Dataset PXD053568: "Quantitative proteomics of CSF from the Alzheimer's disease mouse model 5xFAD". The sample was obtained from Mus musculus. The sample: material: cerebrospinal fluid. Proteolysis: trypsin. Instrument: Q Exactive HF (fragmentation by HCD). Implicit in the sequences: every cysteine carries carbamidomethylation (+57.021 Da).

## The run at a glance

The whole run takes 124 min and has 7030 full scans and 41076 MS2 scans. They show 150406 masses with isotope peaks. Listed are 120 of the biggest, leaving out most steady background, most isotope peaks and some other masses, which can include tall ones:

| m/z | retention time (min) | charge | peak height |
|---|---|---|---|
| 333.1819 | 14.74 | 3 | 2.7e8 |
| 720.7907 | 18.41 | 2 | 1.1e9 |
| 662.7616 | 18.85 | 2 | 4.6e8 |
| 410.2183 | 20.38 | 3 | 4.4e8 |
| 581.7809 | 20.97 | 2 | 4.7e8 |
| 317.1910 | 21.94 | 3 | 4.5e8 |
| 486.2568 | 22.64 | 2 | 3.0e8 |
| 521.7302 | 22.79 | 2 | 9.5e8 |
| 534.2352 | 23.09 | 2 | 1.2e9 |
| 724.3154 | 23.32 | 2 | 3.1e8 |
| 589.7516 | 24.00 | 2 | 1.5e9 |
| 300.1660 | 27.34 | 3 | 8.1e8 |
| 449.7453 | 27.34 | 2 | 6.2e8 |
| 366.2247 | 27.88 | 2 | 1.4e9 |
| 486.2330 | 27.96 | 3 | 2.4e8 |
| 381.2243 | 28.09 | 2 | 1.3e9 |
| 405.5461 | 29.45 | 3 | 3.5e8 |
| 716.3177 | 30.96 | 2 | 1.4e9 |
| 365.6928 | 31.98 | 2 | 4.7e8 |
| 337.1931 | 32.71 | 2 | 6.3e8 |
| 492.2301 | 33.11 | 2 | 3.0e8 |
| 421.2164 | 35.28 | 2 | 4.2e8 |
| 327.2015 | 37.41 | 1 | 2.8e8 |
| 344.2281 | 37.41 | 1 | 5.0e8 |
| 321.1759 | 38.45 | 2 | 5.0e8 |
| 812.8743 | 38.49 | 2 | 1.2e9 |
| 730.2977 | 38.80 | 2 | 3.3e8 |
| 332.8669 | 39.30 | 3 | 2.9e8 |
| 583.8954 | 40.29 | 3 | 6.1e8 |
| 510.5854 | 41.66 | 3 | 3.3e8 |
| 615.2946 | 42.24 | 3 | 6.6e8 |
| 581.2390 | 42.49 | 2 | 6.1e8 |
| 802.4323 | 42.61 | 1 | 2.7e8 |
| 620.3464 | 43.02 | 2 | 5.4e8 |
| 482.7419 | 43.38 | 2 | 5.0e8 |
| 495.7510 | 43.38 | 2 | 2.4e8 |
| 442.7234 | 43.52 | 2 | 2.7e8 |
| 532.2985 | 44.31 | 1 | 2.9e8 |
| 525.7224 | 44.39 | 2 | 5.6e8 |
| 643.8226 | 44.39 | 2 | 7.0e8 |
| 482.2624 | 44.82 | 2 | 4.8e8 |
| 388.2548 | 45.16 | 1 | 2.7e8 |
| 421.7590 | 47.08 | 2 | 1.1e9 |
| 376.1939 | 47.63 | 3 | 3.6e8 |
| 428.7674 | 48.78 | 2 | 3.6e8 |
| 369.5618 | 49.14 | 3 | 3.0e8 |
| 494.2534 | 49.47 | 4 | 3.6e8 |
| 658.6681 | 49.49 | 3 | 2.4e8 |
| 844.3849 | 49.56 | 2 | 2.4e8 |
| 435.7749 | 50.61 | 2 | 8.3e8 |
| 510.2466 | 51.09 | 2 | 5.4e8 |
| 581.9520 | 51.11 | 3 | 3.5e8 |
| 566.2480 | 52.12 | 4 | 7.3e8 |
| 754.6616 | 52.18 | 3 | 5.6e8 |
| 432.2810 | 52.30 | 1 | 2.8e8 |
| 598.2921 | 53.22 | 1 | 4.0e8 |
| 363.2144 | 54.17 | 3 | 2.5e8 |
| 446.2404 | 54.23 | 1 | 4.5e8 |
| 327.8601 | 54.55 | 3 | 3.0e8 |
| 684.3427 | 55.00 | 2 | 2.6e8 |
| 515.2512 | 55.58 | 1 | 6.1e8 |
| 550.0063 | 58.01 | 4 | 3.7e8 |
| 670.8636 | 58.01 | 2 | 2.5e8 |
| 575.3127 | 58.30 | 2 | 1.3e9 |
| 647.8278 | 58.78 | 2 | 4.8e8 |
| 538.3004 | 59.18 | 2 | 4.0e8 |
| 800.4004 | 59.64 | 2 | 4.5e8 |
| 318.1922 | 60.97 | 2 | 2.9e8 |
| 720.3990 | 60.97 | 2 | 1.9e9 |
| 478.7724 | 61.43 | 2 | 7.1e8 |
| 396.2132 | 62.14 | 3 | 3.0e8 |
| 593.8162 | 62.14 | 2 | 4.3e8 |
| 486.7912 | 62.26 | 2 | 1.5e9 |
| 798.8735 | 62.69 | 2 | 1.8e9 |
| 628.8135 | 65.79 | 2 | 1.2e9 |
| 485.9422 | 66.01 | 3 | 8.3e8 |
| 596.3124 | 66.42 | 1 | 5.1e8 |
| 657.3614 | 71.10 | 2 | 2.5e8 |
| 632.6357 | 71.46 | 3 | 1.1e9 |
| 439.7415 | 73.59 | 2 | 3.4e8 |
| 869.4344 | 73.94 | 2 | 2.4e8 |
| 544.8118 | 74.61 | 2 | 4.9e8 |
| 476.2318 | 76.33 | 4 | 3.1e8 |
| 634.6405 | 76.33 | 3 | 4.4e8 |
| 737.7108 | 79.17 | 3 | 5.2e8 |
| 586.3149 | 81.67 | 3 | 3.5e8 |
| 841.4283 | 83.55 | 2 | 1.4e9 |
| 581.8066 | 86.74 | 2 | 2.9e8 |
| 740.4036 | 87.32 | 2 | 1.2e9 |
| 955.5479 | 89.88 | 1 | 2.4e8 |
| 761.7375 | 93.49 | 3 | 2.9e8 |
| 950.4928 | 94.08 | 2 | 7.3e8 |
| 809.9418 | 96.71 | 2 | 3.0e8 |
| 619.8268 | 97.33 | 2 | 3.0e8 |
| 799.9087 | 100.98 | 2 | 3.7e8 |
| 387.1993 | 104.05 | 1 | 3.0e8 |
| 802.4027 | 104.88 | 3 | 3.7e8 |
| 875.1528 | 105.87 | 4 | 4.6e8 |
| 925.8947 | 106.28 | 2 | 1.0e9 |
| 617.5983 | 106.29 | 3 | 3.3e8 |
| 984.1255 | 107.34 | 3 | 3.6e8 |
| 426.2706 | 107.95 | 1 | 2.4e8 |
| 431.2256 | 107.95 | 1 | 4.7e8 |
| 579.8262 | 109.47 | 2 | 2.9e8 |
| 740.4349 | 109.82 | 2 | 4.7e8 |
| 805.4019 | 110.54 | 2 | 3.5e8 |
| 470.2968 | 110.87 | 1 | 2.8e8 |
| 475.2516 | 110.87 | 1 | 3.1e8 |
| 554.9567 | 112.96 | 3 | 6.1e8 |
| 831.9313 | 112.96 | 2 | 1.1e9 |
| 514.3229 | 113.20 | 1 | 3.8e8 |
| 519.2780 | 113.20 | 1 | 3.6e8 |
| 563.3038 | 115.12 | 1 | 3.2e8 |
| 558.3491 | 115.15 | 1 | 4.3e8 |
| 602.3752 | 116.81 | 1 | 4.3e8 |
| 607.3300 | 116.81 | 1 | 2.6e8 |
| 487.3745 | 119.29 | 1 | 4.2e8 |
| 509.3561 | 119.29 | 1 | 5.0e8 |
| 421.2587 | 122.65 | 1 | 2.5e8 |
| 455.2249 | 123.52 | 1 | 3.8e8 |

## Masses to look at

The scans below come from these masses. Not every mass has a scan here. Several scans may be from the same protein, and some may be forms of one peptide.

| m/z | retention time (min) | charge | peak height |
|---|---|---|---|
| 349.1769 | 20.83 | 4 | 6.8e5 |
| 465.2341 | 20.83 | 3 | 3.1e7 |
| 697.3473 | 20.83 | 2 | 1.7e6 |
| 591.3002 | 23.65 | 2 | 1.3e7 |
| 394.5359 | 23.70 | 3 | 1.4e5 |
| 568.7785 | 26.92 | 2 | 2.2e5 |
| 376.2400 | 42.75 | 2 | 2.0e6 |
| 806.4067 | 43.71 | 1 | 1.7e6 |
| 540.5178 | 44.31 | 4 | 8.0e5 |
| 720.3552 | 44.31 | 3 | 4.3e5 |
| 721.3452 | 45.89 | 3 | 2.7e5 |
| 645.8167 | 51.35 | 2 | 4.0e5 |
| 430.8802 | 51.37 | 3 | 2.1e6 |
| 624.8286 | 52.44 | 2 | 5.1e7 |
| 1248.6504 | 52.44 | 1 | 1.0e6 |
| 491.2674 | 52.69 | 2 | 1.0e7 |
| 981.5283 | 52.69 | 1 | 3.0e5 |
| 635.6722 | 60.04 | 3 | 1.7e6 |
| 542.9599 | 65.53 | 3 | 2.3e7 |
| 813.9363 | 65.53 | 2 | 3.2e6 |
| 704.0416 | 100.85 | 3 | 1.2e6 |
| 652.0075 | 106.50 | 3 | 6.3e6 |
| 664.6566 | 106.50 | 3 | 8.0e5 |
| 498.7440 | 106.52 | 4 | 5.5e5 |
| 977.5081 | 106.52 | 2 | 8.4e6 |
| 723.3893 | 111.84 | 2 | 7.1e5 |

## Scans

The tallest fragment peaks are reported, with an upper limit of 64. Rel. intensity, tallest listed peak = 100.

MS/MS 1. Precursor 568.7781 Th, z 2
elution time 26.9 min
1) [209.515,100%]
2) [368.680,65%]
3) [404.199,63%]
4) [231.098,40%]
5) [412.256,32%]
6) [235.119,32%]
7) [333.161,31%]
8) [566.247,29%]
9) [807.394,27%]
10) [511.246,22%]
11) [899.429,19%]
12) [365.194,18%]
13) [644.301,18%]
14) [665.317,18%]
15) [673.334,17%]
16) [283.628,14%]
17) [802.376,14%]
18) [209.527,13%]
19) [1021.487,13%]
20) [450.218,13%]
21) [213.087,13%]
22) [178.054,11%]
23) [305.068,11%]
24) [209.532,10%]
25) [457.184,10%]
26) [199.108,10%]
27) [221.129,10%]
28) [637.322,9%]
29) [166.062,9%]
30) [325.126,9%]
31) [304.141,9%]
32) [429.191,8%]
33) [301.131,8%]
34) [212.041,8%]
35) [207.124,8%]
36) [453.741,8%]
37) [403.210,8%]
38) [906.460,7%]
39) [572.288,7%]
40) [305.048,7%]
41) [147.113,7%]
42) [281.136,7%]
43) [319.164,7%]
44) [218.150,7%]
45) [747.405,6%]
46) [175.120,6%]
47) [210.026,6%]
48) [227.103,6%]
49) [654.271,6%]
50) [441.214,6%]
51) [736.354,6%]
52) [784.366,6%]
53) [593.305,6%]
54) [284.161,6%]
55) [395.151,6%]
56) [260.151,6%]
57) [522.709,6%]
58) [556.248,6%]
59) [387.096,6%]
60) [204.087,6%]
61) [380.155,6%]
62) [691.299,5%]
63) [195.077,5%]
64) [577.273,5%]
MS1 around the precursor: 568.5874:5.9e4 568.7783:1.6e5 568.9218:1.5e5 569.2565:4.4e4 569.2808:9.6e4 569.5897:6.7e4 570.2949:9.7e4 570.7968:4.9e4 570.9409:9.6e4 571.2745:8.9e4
Candidate peptides:
1. HYQHVAAVDP | secure, 99%
Peak labels:
y2-18	213.087
y2	231.098
b2	301.131
b5^2	333.161
int(QHV)	365.194
b6^2	368.680
b7^2	404.199
b3	429.191
b9^2	511.246
b4	566.247
a5	637.322
b5	665.317
b6	736.354
b7	807.394
b8	906.460
b9	1021.487

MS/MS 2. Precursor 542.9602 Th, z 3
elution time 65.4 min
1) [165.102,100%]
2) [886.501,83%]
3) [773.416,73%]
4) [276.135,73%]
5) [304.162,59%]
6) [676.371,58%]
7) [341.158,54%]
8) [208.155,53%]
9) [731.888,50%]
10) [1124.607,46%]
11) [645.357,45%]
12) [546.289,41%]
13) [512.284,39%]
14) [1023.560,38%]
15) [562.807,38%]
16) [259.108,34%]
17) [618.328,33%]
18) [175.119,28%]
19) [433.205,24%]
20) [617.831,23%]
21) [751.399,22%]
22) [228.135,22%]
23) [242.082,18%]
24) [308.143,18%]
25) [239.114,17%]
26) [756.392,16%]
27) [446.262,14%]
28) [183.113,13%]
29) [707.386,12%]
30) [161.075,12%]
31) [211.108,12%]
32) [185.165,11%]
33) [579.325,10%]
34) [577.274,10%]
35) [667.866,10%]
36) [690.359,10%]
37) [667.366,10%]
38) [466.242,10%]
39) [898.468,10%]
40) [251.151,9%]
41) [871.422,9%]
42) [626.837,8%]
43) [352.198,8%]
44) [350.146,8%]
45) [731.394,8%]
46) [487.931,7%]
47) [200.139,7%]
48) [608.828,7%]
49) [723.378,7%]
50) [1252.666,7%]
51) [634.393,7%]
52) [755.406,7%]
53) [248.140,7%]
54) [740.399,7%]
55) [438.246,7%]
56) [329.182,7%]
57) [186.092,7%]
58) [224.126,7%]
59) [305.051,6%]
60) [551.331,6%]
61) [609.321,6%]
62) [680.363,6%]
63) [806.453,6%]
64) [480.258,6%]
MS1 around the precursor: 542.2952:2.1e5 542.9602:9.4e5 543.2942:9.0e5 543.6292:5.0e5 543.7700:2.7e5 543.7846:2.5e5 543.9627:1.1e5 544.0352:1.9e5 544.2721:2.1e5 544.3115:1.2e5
Candidate peptides:
1. FQVQTHLQVIEER | secure, 99%
Peak labels:
y1	175.119
int(QV-28)	200.139
int(QV)	228.135
int(TH)	239.114
a2	248.140
int(HL)	251.151
b2-17	259.108
b2	276.135
y2	304.162
int(VQT)	329.182
int(THL)	352.198
y3	433.205
int(VQTH)	466.242
int(QTHL)	480.258
y8^2	512.284
y4	546.289
y9^2	562.807
y10-18^2	617.831
y10-17^2	618.328
y10^2	626.837
y5	645.357
y11-18^2	667.366
y11-18^2 iso1	667.866
y11^2	676.371
y12-18^2	731.394
y12-17^2	731.888
y12^2	740.399
y6-18	755.406
y6-17	756.392
y6	773.416
y7	886.501
y8	1023.560
y9	1124.607
y10	1252.666

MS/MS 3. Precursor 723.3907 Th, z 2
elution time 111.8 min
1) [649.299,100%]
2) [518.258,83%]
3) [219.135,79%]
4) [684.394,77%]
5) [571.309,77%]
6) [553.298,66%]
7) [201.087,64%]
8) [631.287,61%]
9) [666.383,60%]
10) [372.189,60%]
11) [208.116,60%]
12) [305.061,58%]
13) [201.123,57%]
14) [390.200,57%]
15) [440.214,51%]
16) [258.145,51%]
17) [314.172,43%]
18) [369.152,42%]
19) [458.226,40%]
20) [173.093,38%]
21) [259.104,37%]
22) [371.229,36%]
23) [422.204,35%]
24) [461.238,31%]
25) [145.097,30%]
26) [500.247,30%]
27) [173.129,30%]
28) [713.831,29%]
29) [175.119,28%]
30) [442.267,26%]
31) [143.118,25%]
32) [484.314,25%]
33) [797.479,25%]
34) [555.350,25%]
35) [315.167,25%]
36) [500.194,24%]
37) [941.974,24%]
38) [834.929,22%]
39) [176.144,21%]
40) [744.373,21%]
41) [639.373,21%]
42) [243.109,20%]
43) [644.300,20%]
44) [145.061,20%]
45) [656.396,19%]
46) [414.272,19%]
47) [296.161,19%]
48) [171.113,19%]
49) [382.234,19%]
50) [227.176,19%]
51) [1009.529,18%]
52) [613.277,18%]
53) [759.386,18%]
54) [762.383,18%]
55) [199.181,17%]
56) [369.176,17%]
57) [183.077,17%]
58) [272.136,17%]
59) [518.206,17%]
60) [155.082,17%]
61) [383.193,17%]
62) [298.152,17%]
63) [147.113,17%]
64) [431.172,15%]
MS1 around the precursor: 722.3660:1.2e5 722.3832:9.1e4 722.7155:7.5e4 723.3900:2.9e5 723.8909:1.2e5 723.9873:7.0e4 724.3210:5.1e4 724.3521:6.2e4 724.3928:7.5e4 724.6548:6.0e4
Candidate peptides:
1. EALSGLLIMGAGGGSL | secure, 99%
Peak labels:
int(GL-28)	143.118
int(SG)	145.061
int(GL)	171.113
a2	173.093
b2-18	183.077
int(LL-28)	199.181
b2	201.087
y2-18	201.123
y2	219.135
int(LL)	227.176
int(GAGG)	243.109
y3-18	258.145
int(GGGS)	259.104
b3-18	296.161
b3	314.172
y4-18	315.167
int(LSGL)	371.229
y5-18	372.189
b4-18	383.193
y5	390.200
b5-18	440.214
b5	458.226
y6	461.238
y7-18	500.247
y7	518.258
b6-18	553.298
b6	571.309
y8-18	631.287
y8	649.299
a7	656.396
b7-18	666.383
b7	684.394
y9-18	744.373
y9	762.383
b8	797.479

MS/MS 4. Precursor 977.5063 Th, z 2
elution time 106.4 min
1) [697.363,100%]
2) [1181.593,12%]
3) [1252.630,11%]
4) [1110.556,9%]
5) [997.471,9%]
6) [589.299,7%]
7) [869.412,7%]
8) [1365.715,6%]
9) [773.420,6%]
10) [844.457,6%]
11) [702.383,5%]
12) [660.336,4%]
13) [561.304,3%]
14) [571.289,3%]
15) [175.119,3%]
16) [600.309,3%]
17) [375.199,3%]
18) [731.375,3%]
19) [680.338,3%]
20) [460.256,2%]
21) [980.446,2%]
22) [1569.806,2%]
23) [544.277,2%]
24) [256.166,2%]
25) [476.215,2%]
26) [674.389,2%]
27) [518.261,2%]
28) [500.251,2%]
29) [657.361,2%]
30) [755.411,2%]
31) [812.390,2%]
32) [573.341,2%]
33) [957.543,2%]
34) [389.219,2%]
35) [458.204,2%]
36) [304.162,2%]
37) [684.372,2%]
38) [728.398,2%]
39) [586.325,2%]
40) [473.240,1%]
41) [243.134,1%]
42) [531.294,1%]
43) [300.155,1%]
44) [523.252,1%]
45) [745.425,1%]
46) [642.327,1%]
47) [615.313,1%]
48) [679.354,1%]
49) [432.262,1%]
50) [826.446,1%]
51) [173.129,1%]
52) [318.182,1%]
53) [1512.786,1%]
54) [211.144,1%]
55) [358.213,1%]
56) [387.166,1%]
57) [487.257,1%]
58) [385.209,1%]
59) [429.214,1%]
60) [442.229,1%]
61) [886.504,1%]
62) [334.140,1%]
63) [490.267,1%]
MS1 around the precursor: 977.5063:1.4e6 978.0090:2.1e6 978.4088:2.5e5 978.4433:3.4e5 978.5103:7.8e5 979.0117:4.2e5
Candidate peptides:
1. AALEGFLAALQGDPPQAER | secure, 99%
Peak labels:
y1	175.119
int(LE)	243.134
b3	256.166
int(LEG)	300.155
y2	304.162
int(GFL)	318.182
int(EGF)	334.140
y3	375.199
b4	385.209
int(GFLA)	389.219
b5	442.229
int(PPQAE)	523.252
a6	561.304
b6-18	571.289
b6	589.299
y5	600.309
a7	674.389
y6-18	679.354
y6-17	680.338
b7-18	684.372
y6	697.363
b7	702.383
a8	745.425
b8-18	755.411
b8	773.420
y7	812.390
b9-18	826.446
b9	844.457
y8	869.412
b10	957.543
y9-17	980.446
y9	997.471
y10	1110.556
y11	1181.593
y12	1252.630
y13	1365.715
y14	1512.786
y15	1569.806

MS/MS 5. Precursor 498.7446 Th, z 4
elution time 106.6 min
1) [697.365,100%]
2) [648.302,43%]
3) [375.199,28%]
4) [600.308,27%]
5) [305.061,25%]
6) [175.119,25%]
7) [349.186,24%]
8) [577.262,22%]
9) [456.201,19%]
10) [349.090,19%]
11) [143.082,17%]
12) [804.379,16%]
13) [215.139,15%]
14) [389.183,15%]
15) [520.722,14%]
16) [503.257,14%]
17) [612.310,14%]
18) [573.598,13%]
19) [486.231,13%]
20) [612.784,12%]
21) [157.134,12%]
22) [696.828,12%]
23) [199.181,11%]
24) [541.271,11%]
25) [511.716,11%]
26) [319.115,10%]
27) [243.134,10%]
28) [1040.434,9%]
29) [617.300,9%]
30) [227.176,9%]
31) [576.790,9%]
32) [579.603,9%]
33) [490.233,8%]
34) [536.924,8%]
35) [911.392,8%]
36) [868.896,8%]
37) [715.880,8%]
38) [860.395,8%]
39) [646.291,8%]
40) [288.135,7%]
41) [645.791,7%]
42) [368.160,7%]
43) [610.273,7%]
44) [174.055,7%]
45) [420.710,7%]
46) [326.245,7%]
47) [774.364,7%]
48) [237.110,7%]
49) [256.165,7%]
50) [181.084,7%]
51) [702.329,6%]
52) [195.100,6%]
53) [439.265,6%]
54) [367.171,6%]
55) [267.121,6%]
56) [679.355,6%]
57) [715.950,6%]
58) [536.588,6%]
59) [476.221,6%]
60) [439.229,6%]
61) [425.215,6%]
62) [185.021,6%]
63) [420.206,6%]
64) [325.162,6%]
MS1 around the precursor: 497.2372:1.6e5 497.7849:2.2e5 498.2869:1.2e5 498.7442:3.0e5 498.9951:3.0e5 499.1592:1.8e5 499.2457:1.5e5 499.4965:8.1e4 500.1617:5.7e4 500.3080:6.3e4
Compared with scan 4, the neutral mass is about 37.95 Da heavier. Shared peaks include that scan's b3, y1, y3, y5 and y6.
Candidate peptides:
1. AALEGFLAALQGDPPQAER, carrying a calcium ion in place of two protons (+37.947 Da) at an undetermined site | probable, 90%
Peak labels:
b2	143.082
y1	175.119
b3	256.165
y6^2	349.186
y3	375.199
y4-17	486.231
y4	503.257
y5	600.308
y11^2	610.273
y12^2	645.791
y12^2 iso1	646.291
y6-18	679.355
y6	697.365
y13^2	702.329
y15^2	804.379
y16-17^2	860.395
y16^2	868.896

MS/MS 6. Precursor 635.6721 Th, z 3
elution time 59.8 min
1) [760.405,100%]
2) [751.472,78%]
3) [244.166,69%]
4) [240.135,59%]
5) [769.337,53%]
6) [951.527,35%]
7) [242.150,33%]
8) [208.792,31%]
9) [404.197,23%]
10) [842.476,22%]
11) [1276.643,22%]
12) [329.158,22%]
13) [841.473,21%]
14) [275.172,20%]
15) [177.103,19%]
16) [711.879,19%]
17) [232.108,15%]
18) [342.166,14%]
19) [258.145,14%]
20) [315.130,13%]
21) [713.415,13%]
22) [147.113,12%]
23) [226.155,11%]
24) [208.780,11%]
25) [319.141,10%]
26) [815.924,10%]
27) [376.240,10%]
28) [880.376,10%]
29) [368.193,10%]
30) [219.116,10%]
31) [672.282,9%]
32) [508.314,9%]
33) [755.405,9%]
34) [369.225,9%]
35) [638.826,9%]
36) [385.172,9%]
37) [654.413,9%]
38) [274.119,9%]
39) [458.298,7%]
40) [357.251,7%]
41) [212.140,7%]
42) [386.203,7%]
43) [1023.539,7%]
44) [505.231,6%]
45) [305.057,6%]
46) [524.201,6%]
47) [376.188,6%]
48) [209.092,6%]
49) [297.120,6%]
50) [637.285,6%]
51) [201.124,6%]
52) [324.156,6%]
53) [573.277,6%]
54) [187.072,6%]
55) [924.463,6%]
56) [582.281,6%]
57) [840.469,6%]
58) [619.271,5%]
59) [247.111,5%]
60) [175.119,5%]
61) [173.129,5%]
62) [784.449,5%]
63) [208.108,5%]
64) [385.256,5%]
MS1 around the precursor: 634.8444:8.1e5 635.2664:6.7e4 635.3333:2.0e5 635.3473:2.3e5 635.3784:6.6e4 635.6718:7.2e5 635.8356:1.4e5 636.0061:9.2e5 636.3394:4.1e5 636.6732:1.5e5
Candidate peptides:
1. GSLQPPESKDDPPVTLPK | secure, 99%
Peak labels:
y1	147.113
int(SL-28)	173.129
int(SL)	201.124
y2-18	226.155
b3-18	240.135
int(LQ)	242.150
y2	244.166
b3	258.145
int(PPE)	324.156
y3	357.251
b4-18	368.193
y7^2	376.240
b4	386.203
y4	458.298
int(PPVTL)	508.314
y6	654.413
int(PESKDD)	672.282
y13^2	711.879
y7	751.472
y14^2	760.405
y15-17^2	815.924

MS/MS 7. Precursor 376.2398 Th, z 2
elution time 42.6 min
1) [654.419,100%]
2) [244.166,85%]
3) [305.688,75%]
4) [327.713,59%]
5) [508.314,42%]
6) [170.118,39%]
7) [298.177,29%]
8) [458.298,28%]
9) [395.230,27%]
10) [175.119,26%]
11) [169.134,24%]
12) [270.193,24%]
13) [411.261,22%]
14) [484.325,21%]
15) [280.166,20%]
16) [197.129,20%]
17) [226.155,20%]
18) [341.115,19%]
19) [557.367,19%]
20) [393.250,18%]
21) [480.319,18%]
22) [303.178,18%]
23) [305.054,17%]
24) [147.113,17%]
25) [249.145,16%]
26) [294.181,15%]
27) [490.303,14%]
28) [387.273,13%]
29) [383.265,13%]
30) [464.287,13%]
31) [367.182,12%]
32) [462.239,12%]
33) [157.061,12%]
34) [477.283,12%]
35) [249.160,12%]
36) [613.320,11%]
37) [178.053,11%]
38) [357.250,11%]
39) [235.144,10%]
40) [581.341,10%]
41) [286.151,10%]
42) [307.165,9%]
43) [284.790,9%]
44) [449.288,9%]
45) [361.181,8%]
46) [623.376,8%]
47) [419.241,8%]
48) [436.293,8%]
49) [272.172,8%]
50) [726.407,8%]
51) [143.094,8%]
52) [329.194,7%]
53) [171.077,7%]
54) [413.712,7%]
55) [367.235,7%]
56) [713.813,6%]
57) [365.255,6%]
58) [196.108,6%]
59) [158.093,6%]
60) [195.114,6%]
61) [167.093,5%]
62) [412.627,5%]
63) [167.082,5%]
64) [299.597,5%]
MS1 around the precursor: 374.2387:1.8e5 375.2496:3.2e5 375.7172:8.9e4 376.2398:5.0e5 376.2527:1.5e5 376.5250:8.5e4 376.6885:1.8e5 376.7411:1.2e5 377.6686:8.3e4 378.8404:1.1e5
Against scan 6, the neutral mass is about 1153.53 Da lighter. Shared peaks include scan 6's y1, y2, y3, y4 and y6.
Candidate peptides:
1. PPVTLPK | secure, 99%
Peak labels:
y1	147.113
b2	195.114
y2-18	226.155
y2	244.166
int(PVT-18)	280.166
b3	294.181
int(PVT)	298.177
y6^2	327.713
y3	357.250
prec-18^2	367.235
b4	395.230
int(PVTL)	411.261
y4	458.298
a5	480.319
b5-18	490.303
b5	508.314
y5	557.367
y6	654.419

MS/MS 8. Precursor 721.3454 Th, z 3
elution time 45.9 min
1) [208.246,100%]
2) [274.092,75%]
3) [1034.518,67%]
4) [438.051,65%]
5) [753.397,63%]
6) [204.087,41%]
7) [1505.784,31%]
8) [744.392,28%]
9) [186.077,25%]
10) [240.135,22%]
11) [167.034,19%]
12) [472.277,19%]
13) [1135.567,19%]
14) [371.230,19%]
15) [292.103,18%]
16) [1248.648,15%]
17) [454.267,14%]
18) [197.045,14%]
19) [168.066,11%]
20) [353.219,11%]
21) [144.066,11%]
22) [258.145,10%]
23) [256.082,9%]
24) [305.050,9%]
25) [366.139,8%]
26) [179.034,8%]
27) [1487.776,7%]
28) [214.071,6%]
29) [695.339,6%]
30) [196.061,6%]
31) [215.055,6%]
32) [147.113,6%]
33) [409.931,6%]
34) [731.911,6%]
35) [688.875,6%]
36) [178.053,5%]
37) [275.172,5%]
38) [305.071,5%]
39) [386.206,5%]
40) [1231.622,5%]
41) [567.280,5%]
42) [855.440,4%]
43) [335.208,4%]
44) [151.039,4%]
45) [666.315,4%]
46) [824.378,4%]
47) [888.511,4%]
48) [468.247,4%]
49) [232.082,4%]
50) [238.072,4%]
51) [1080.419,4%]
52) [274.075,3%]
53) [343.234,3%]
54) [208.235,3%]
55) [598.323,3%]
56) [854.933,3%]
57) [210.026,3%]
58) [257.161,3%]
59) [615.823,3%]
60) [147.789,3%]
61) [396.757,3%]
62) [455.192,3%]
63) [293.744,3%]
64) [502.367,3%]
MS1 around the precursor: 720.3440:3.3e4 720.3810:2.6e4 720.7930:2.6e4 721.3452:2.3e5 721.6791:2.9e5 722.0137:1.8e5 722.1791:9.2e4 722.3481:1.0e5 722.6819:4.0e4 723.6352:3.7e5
Candidate peptides:
1. EKLT[+656.2276]PLEQYEQK | probable, 90%
Peak labels:
ox HexNAc fragment	144.066
y1	147.113
ox HexNAc-2H2O	168.066
ox HexNAc-H2O	186.077
ox HexNAc	204.087
b2-18	240.135
y2-18	257.161
b2	258.145
ox NeuAc-H2O	274.092
y2	275.172
ox NeuAc	292.103
a3	343.234
b3-18	353.219
ox HexHexNAc	366.139
b3	371.230
y3-18	386.206
b4-18	454.267
int(PLEQ)	468.247
b4	472.277
y4	567.280
y10-18^2	615.823
y11^2	688.875
y5	695.339
Y0^2	753.397
y6	824.378
Y1^2	854.933
Y1^2 iso1	855.440
y8	1034.518
y9	1135.567
b10	1231.622
y10	1248.648
Y0	1505.784

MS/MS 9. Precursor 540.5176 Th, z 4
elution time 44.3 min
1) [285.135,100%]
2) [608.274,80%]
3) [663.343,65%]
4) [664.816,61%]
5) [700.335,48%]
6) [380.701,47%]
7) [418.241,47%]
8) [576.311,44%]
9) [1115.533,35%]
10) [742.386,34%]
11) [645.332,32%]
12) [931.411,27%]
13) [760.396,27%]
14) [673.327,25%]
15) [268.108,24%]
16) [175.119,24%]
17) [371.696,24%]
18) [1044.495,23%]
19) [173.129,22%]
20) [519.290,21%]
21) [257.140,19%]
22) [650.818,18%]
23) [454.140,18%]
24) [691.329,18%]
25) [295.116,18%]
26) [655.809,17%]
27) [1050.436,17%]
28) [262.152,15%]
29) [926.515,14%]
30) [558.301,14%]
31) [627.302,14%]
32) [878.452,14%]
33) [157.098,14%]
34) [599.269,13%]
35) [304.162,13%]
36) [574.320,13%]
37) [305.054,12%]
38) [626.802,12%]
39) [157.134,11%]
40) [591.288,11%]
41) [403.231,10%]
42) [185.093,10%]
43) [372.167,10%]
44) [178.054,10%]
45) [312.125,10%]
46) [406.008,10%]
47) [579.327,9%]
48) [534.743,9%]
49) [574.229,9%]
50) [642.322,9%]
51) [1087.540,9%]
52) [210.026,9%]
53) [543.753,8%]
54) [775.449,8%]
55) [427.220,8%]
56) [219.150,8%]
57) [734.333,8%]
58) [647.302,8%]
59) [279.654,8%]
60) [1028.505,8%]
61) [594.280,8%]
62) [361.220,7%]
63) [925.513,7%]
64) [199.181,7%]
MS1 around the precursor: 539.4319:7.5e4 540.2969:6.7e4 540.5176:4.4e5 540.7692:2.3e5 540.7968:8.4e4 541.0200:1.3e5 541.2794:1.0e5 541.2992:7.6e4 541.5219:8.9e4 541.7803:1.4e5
Candidate peptides:
1. FHSSDIQRDELAPSGTGVSR | secure, 99%
Peak labels:
int(GV)	157.098
y1	175.119
int(PS)	185.093
a2	257.140
y2	262.152
y6-18^2	279.654
b2	285.135
y3	361.220
y8-18^2	371.696
b3	372.167
y8^2	380.701
y4	418.241
y5	519.290
b9-18^2	534.743
b9^2	543.753
y6-18	558.301
b5	574.229
y6	576.311
b10-18^2	599.269
b10^2	608.274
y7-18	645.332
b11-18^2	655.809
y7	663.343
b11^2	664.816
b12-18^2	691.329
b12^2	700.335
y8-18	742.386
y8	760.396
y10-18	926.515

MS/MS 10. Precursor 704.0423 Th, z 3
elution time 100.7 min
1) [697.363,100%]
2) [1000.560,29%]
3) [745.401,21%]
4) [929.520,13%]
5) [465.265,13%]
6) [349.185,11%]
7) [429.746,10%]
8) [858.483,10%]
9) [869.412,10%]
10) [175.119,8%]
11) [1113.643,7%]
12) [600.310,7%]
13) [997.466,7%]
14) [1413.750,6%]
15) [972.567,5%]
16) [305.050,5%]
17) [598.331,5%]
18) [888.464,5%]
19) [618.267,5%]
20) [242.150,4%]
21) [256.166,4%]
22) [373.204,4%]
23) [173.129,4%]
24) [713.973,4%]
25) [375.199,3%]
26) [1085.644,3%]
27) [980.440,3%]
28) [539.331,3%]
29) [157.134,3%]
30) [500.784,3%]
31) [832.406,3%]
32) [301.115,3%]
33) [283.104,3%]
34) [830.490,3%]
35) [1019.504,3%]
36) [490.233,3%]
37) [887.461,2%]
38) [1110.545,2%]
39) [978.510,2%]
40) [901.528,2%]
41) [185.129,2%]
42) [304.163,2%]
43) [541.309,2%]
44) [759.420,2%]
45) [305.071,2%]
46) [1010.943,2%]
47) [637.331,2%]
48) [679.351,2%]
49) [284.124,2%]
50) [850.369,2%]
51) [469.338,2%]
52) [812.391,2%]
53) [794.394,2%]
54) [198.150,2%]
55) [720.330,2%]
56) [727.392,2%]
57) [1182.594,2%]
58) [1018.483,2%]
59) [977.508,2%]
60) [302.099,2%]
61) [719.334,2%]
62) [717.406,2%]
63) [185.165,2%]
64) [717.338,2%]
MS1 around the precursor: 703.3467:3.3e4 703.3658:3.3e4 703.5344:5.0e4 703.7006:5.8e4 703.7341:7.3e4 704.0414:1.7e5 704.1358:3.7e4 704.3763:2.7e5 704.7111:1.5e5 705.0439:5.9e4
Relative to scan 4, this peptide measures about 156.11 Da heavier. Shared peaks include scan 4's y2, y3, y5, y6, y7, y8, y9 and y10. Shifted by that mass: scan 4's b4 to 541.309 (b5 here), b5 to 598.331 (b6 here), b6 to 745.401 (b7 here), b7 to 858.483 (b8 here), b8 to 929.520 (b9 here).
Candidate peptides:
1. RAALEGFLAALQGDPPQAER | secure, 99%
Peak labels:
int(AL-28)	157.134
y1	175.119
int(AL)	185.129
int(LQ)	242.150
int(AAL)	256.166
int(QGD)	301.115
y2	304.163
y6^2	349.185
b7^2	373.204
y3	375.199
b8^2	429.746
b9^2	465.265
y9-18^2	490.233
b10^2	500.784
b5	541.309
b6	598.331
y5	600.310
y6-18	679.351
y6	697.363
a7	717.406
b7-18	727.392
b7	745.401
y7	812.391
a8	830.490
b8	858.483
y8	869.412
a9	901.528
b9	929.520
a10	972.567
y19^2	977.508
y9-17	980.440
y9	997.466
b10	1000.560
a11	1085.644
y10	1110.545
b11	1113.643
b14	1413.750

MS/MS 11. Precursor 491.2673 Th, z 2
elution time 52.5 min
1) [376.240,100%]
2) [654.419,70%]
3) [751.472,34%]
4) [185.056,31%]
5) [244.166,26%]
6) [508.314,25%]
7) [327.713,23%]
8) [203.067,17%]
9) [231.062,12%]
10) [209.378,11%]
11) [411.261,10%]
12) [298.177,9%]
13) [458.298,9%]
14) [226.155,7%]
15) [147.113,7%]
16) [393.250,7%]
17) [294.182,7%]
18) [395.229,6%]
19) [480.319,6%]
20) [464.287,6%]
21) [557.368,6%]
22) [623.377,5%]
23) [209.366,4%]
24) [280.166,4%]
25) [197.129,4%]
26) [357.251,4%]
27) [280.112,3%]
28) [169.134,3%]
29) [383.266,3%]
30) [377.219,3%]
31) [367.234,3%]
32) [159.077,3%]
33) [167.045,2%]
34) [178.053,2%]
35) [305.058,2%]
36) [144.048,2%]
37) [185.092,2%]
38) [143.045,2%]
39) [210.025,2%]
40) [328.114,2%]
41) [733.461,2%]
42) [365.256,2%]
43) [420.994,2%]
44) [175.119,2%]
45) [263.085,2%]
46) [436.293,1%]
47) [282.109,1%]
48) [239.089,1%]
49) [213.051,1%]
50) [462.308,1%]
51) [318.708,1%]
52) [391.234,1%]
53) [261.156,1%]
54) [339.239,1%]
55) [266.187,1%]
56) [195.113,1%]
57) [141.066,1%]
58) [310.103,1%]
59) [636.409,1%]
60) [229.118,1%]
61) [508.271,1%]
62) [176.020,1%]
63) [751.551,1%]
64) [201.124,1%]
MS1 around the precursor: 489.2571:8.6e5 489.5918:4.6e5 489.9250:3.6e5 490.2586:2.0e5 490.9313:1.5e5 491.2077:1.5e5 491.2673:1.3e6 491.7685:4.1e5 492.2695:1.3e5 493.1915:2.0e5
Against scan 7, the neutral mass is about 230.05 Da heavier. Shared peaks include that scan's y1, y2, y3, y4, y5, y6 and y6^2.
Candidate peptides:
1. DDPPVTLPK | secure, 99%
Peak labels:
y1	147.113
int(PV-28)	169.134
int(PP)	195.113
int(PV)	197.129
int(VT)	201.124
a2	203.067
b2-18	213.051
y2-18	226.155
b2	231.062
y2	244.166
int(PVT-18)	280.166
int(PPV)	294.182
int(PVT)	298.177
b3-18	310.103
y6-18^2	318.708
y6^2	327.713
b3	328.114
y3-18	339.239
y3	357.251
y7-18^2	367.234
y7^2	376.240
int(PPVT)	395.229
int(PVTL)	411.261
y4	458.298
int(PPVTL)	508.314
y5	557.368
y6-18	636.409
y6	654.419
y7-18	733.461
y7	751.472

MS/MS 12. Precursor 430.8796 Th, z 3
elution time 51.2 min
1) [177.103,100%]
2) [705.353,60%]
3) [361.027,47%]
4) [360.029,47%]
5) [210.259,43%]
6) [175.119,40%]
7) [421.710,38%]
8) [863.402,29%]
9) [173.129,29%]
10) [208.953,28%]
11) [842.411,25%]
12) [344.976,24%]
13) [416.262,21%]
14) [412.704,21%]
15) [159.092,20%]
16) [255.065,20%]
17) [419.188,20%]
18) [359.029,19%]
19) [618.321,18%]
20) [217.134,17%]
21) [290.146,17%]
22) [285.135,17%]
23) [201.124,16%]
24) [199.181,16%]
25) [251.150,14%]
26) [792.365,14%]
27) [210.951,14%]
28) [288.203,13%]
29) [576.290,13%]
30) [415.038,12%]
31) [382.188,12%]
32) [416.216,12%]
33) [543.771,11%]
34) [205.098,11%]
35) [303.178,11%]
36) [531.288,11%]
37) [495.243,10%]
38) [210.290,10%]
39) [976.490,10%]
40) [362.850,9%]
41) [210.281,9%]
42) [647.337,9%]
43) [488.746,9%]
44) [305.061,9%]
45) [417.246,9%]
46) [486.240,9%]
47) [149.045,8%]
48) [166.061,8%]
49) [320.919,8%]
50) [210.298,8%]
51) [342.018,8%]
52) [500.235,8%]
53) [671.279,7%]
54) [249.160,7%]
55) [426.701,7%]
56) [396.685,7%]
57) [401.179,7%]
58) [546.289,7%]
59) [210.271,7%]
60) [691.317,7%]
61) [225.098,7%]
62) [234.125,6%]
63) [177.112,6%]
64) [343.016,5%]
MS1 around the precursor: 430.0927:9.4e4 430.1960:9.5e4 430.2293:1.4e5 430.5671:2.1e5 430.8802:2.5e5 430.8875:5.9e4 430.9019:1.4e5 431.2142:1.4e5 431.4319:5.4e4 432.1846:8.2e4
Candidate peptides:
1. GFPFHSSDIQR | secure, 99%
Peak labels:
y1	175.119
a2	177.103
b2	205.098
y2	303.178
y9^3	362.850
int(PFH)	382.188
y7-18^2	412.704
y3	416.262
y7^2	421.710
y8-18^2	486.240
y8^2	495.243
y4	531.288
y9^2	543.771
y5	618.321
int(PFHSSD)	671.279
y6	705.353
y7	842.411
Likely co-fragmented peptide: LSIIATDHTYR (3+, m/z 430.57): b2 201.124, y4 576.290, y5 691.317, y6 792.365, y7 863.402, y8 976.490

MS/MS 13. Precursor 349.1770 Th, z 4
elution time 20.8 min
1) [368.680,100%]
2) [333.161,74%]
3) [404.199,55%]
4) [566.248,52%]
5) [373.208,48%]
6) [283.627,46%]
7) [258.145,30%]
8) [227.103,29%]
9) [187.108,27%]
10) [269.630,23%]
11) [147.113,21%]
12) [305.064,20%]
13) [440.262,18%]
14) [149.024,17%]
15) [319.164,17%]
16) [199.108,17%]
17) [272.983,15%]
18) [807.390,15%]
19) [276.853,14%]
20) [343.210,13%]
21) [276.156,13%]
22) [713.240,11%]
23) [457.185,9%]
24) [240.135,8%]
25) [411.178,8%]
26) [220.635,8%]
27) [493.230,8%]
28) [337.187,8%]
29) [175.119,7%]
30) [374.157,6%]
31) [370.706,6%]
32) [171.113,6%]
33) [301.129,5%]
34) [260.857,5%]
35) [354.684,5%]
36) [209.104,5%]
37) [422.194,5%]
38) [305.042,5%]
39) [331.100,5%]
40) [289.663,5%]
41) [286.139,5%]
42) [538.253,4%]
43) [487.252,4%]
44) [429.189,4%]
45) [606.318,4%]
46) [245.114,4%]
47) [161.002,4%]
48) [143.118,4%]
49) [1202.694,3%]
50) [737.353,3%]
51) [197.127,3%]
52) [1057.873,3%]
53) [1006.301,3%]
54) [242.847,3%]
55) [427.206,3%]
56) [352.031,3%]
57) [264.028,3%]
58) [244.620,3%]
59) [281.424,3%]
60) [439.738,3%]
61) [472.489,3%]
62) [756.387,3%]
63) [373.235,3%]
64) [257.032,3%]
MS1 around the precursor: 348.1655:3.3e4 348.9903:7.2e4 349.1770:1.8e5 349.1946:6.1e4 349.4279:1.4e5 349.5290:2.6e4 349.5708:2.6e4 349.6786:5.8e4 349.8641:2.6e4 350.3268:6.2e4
Relative to scan 1, the neutral mass is about 257.14 Da heavier. Shared peaks include that scan's b2, b3, b4, b5^2, b6^2, b7 and b7^2.
Candidate peptides:
1. HYQHVAAVDPEK | secure, 99%
Peak labels:
int(VA-28)	143.118
y1	147.113
int(VA)	171.113
y3^2	187.108
int(PE-28)	199.108
int(PE)	227.103
y4^2	244.620
y2-18	258.145
y2	276.156
b4^2	283.627
int(AVD)	286.139
b2	301.129
b5^2	333.161
b6^2	368.680
y3	373.208
b7^2	404.199
b3-18	411.178
b3	429.189
a4	538.253
b4	566.248
b7	807.390

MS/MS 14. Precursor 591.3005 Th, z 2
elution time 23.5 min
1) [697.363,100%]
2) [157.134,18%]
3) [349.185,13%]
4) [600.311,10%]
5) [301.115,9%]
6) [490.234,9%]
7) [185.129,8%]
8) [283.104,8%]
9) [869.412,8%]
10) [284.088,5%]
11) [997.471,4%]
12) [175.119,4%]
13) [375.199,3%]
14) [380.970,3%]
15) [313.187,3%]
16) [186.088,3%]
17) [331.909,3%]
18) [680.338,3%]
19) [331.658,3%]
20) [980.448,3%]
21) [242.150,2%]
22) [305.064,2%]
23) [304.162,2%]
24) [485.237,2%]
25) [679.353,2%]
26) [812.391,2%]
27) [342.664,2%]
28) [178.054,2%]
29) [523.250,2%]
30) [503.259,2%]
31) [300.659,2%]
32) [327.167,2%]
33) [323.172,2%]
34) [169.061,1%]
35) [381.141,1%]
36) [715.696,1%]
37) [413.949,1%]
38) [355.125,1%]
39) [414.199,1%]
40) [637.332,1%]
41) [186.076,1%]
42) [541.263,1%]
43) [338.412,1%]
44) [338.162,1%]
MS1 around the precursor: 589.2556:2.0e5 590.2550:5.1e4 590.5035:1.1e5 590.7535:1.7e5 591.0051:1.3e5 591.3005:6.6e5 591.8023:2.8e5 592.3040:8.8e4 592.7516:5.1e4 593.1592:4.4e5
Compared with scan 4, this peptide measures about 772.41 Da lighter. Recurring here: that scan's y1, y2, y3, y5, y6, y7, y8 and y9. Shifted by that mass: scan 4's b10 to 185.129 (b2 here).
Candidate peptides:
1. ALQGDPPQAER | secure, 99%
Peak labels:
a2	157.134
y1	175.119
b2	185.129
int(QG)	186.088
int(LQ)	242.150
y5^2	300.659
int(QGD)	301.115
y2	304.162
b3	313.187
int(PPQ)	323.172
y6^2	349.185
y3	375.199
int(LQGD)	414.199
b5	485.237
y9-18^2	490.234
y4	503.259
int(PPQAE)	523.250
y5	600.311
y6-17	680.338
y6	697.363
y7	812.391
y8	869.412
y9-17	980.448
y9	997.471

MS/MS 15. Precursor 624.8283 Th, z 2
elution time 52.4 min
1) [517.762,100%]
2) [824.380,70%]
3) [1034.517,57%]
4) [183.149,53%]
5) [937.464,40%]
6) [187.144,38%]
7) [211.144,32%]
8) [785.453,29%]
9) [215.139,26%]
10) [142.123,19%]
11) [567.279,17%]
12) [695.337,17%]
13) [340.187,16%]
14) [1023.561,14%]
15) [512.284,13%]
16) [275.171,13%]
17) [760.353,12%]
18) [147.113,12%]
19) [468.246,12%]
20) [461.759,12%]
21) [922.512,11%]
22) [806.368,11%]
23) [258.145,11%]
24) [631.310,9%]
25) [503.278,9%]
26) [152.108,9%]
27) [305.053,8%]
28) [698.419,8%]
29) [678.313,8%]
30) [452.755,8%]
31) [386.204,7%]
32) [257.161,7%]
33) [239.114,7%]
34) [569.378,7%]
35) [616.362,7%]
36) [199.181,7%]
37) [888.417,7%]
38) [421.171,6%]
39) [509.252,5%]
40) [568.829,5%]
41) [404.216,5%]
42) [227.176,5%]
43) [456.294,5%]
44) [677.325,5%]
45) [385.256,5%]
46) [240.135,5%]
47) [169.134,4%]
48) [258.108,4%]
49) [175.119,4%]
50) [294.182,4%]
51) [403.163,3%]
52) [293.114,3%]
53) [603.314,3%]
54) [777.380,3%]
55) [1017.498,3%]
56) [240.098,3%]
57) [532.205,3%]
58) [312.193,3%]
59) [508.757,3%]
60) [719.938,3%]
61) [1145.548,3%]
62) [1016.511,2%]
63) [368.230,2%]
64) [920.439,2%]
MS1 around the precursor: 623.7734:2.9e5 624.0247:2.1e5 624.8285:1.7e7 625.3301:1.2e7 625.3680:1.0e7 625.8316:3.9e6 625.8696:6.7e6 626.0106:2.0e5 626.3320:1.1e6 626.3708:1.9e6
Candidate peptides:
1. LTPLEQYEQK | secure, 99%
Peak labels:
y1	147.113
int(PL-28)	183.149
a2	187.144
int(PL)	211.144
b2	215.139
int(EQ-18)	240.098
y2-18	257.161
int(EQ)	258.108
y2-17	258.145
y2	275.171
int(YE)	293.114
b3-18	294.182
b3	312.193
int(PLE)	340.187
y3-18	386.204
int(EQY-18)	403.163
y3	404.216
int(EQY)	421.171
int(PLEQ)	468.246
y8-18^2	508.757
y8-17^2	509.252
y8^2	517.762
y4	567.279
int(PLEQY)	631.310
y5-18	677.325
y5-17	678.313
y5	695.337
int(PLEQYE)	760.353
y6-18	806.368
y6	824.380
y7-17	920.439
y7	937.464
y8-18	1016.511
y8-17	1017.498
y8	1034.517
Likely co-fragmented peptide: ILTHSELAPLR (2+, m/z 625.37): y1 175.119, b2 227.176, y3 385.256, y4 456.294, y5 569.378, y6 698.419, y7 785.453, y8 922.512, y9 1023.561

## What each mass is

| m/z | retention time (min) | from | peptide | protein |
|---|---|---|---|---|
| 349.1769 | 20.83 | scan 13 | HYQHVAAVDPEK | Aplp1 |
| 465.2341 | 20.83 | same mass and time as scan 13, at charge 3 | HYQHVAAVDPEK | Aplp1 |
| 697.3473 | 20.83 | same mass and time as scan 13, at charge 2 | HYQHVAAVDPEK | Aplp1 |
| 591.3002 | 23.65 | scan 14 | ALQGDPPQAER | Aplp1 |
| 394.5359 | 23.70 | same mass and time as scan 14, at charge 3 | ALQGDPPQAER | Aplp1 |
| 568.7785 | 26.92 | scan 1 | HYQHVAAVDP | Aplp1 |
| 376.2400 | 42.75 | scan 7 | PPVTLPK | Aplp1 |
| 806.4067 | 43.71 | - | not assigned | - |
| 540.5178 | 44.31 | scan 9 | FHSSDIQRDELAPSGTGVSR | Aplp1 |
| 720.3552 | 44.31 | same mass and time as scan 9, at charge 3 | FHSSDIQRDELAPSGTGVSR | Aplp1 |
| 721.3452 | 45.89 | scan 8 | EKLT[+656.2276]PLEQYEQK | Aplp1 |
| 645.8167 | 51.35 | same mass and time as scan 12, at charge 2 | GFPFHSSDIQR | Aplp1 |
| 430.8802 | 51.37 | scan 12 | GFPFHSSDIQR | Aplp1 |
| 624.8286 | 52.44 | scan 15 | LTPLEQYEQK | Aplp1 |
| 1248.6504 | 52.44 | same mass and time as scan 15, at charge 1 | LTPLEQYEQK | Aplp1 |
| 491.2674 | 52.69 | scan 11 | DDPPVTLPK | Aplp1 |
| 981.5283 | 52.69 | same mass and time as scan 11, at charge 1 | DDPPVTLPK | Aplp1 |
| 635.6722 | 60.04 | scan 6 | GSLQPPESKDDPPVTLPK | Aplp1 |
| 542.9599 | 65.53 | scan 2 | FQVQTHLQVIEER | Aplp1 |
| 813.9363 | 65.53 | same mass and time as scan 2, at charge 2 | FQVQTHLQVIEER | Aplp1 |
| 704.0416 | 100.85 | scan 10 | RAALEGFLAALQGDPPQAER | Aplp1 |
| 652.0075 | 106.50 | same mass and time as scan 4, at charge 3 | AALEGFLAALQGDPPQAER | Aplp1 |
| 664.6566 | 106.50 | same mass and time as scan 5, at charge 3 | AALEGFLAALQGDPPQAER and a calcium ion in place of two protons (+37.947 Da), position not fixed by the fragments | Aplp1 |
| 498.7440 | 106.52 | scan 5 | AALEGFLAALQGDPPQAER + a calcium ion in place of two protons (+37.947 Da) (site open) | Aplp1 |
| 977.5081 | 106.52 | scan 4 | AALEGFLAALQGDPPQAER | Aplp1 |
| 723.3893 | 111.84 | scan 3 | EALSGLLIMGAGGGSL | Aplp1 |

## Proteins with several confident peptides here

- Scans 1, 2, 3, 4, 5, 6, 7, 8, 9, 10, 11, 12, 13, 14 and 15: 14 peptides of Amyloid beta precursor like protein 1 (Aplp1, Q03157). These scans cover residues 393-412, 434-445, 451-463, 512-529, 542-553 and 561-599 of its 654 residues.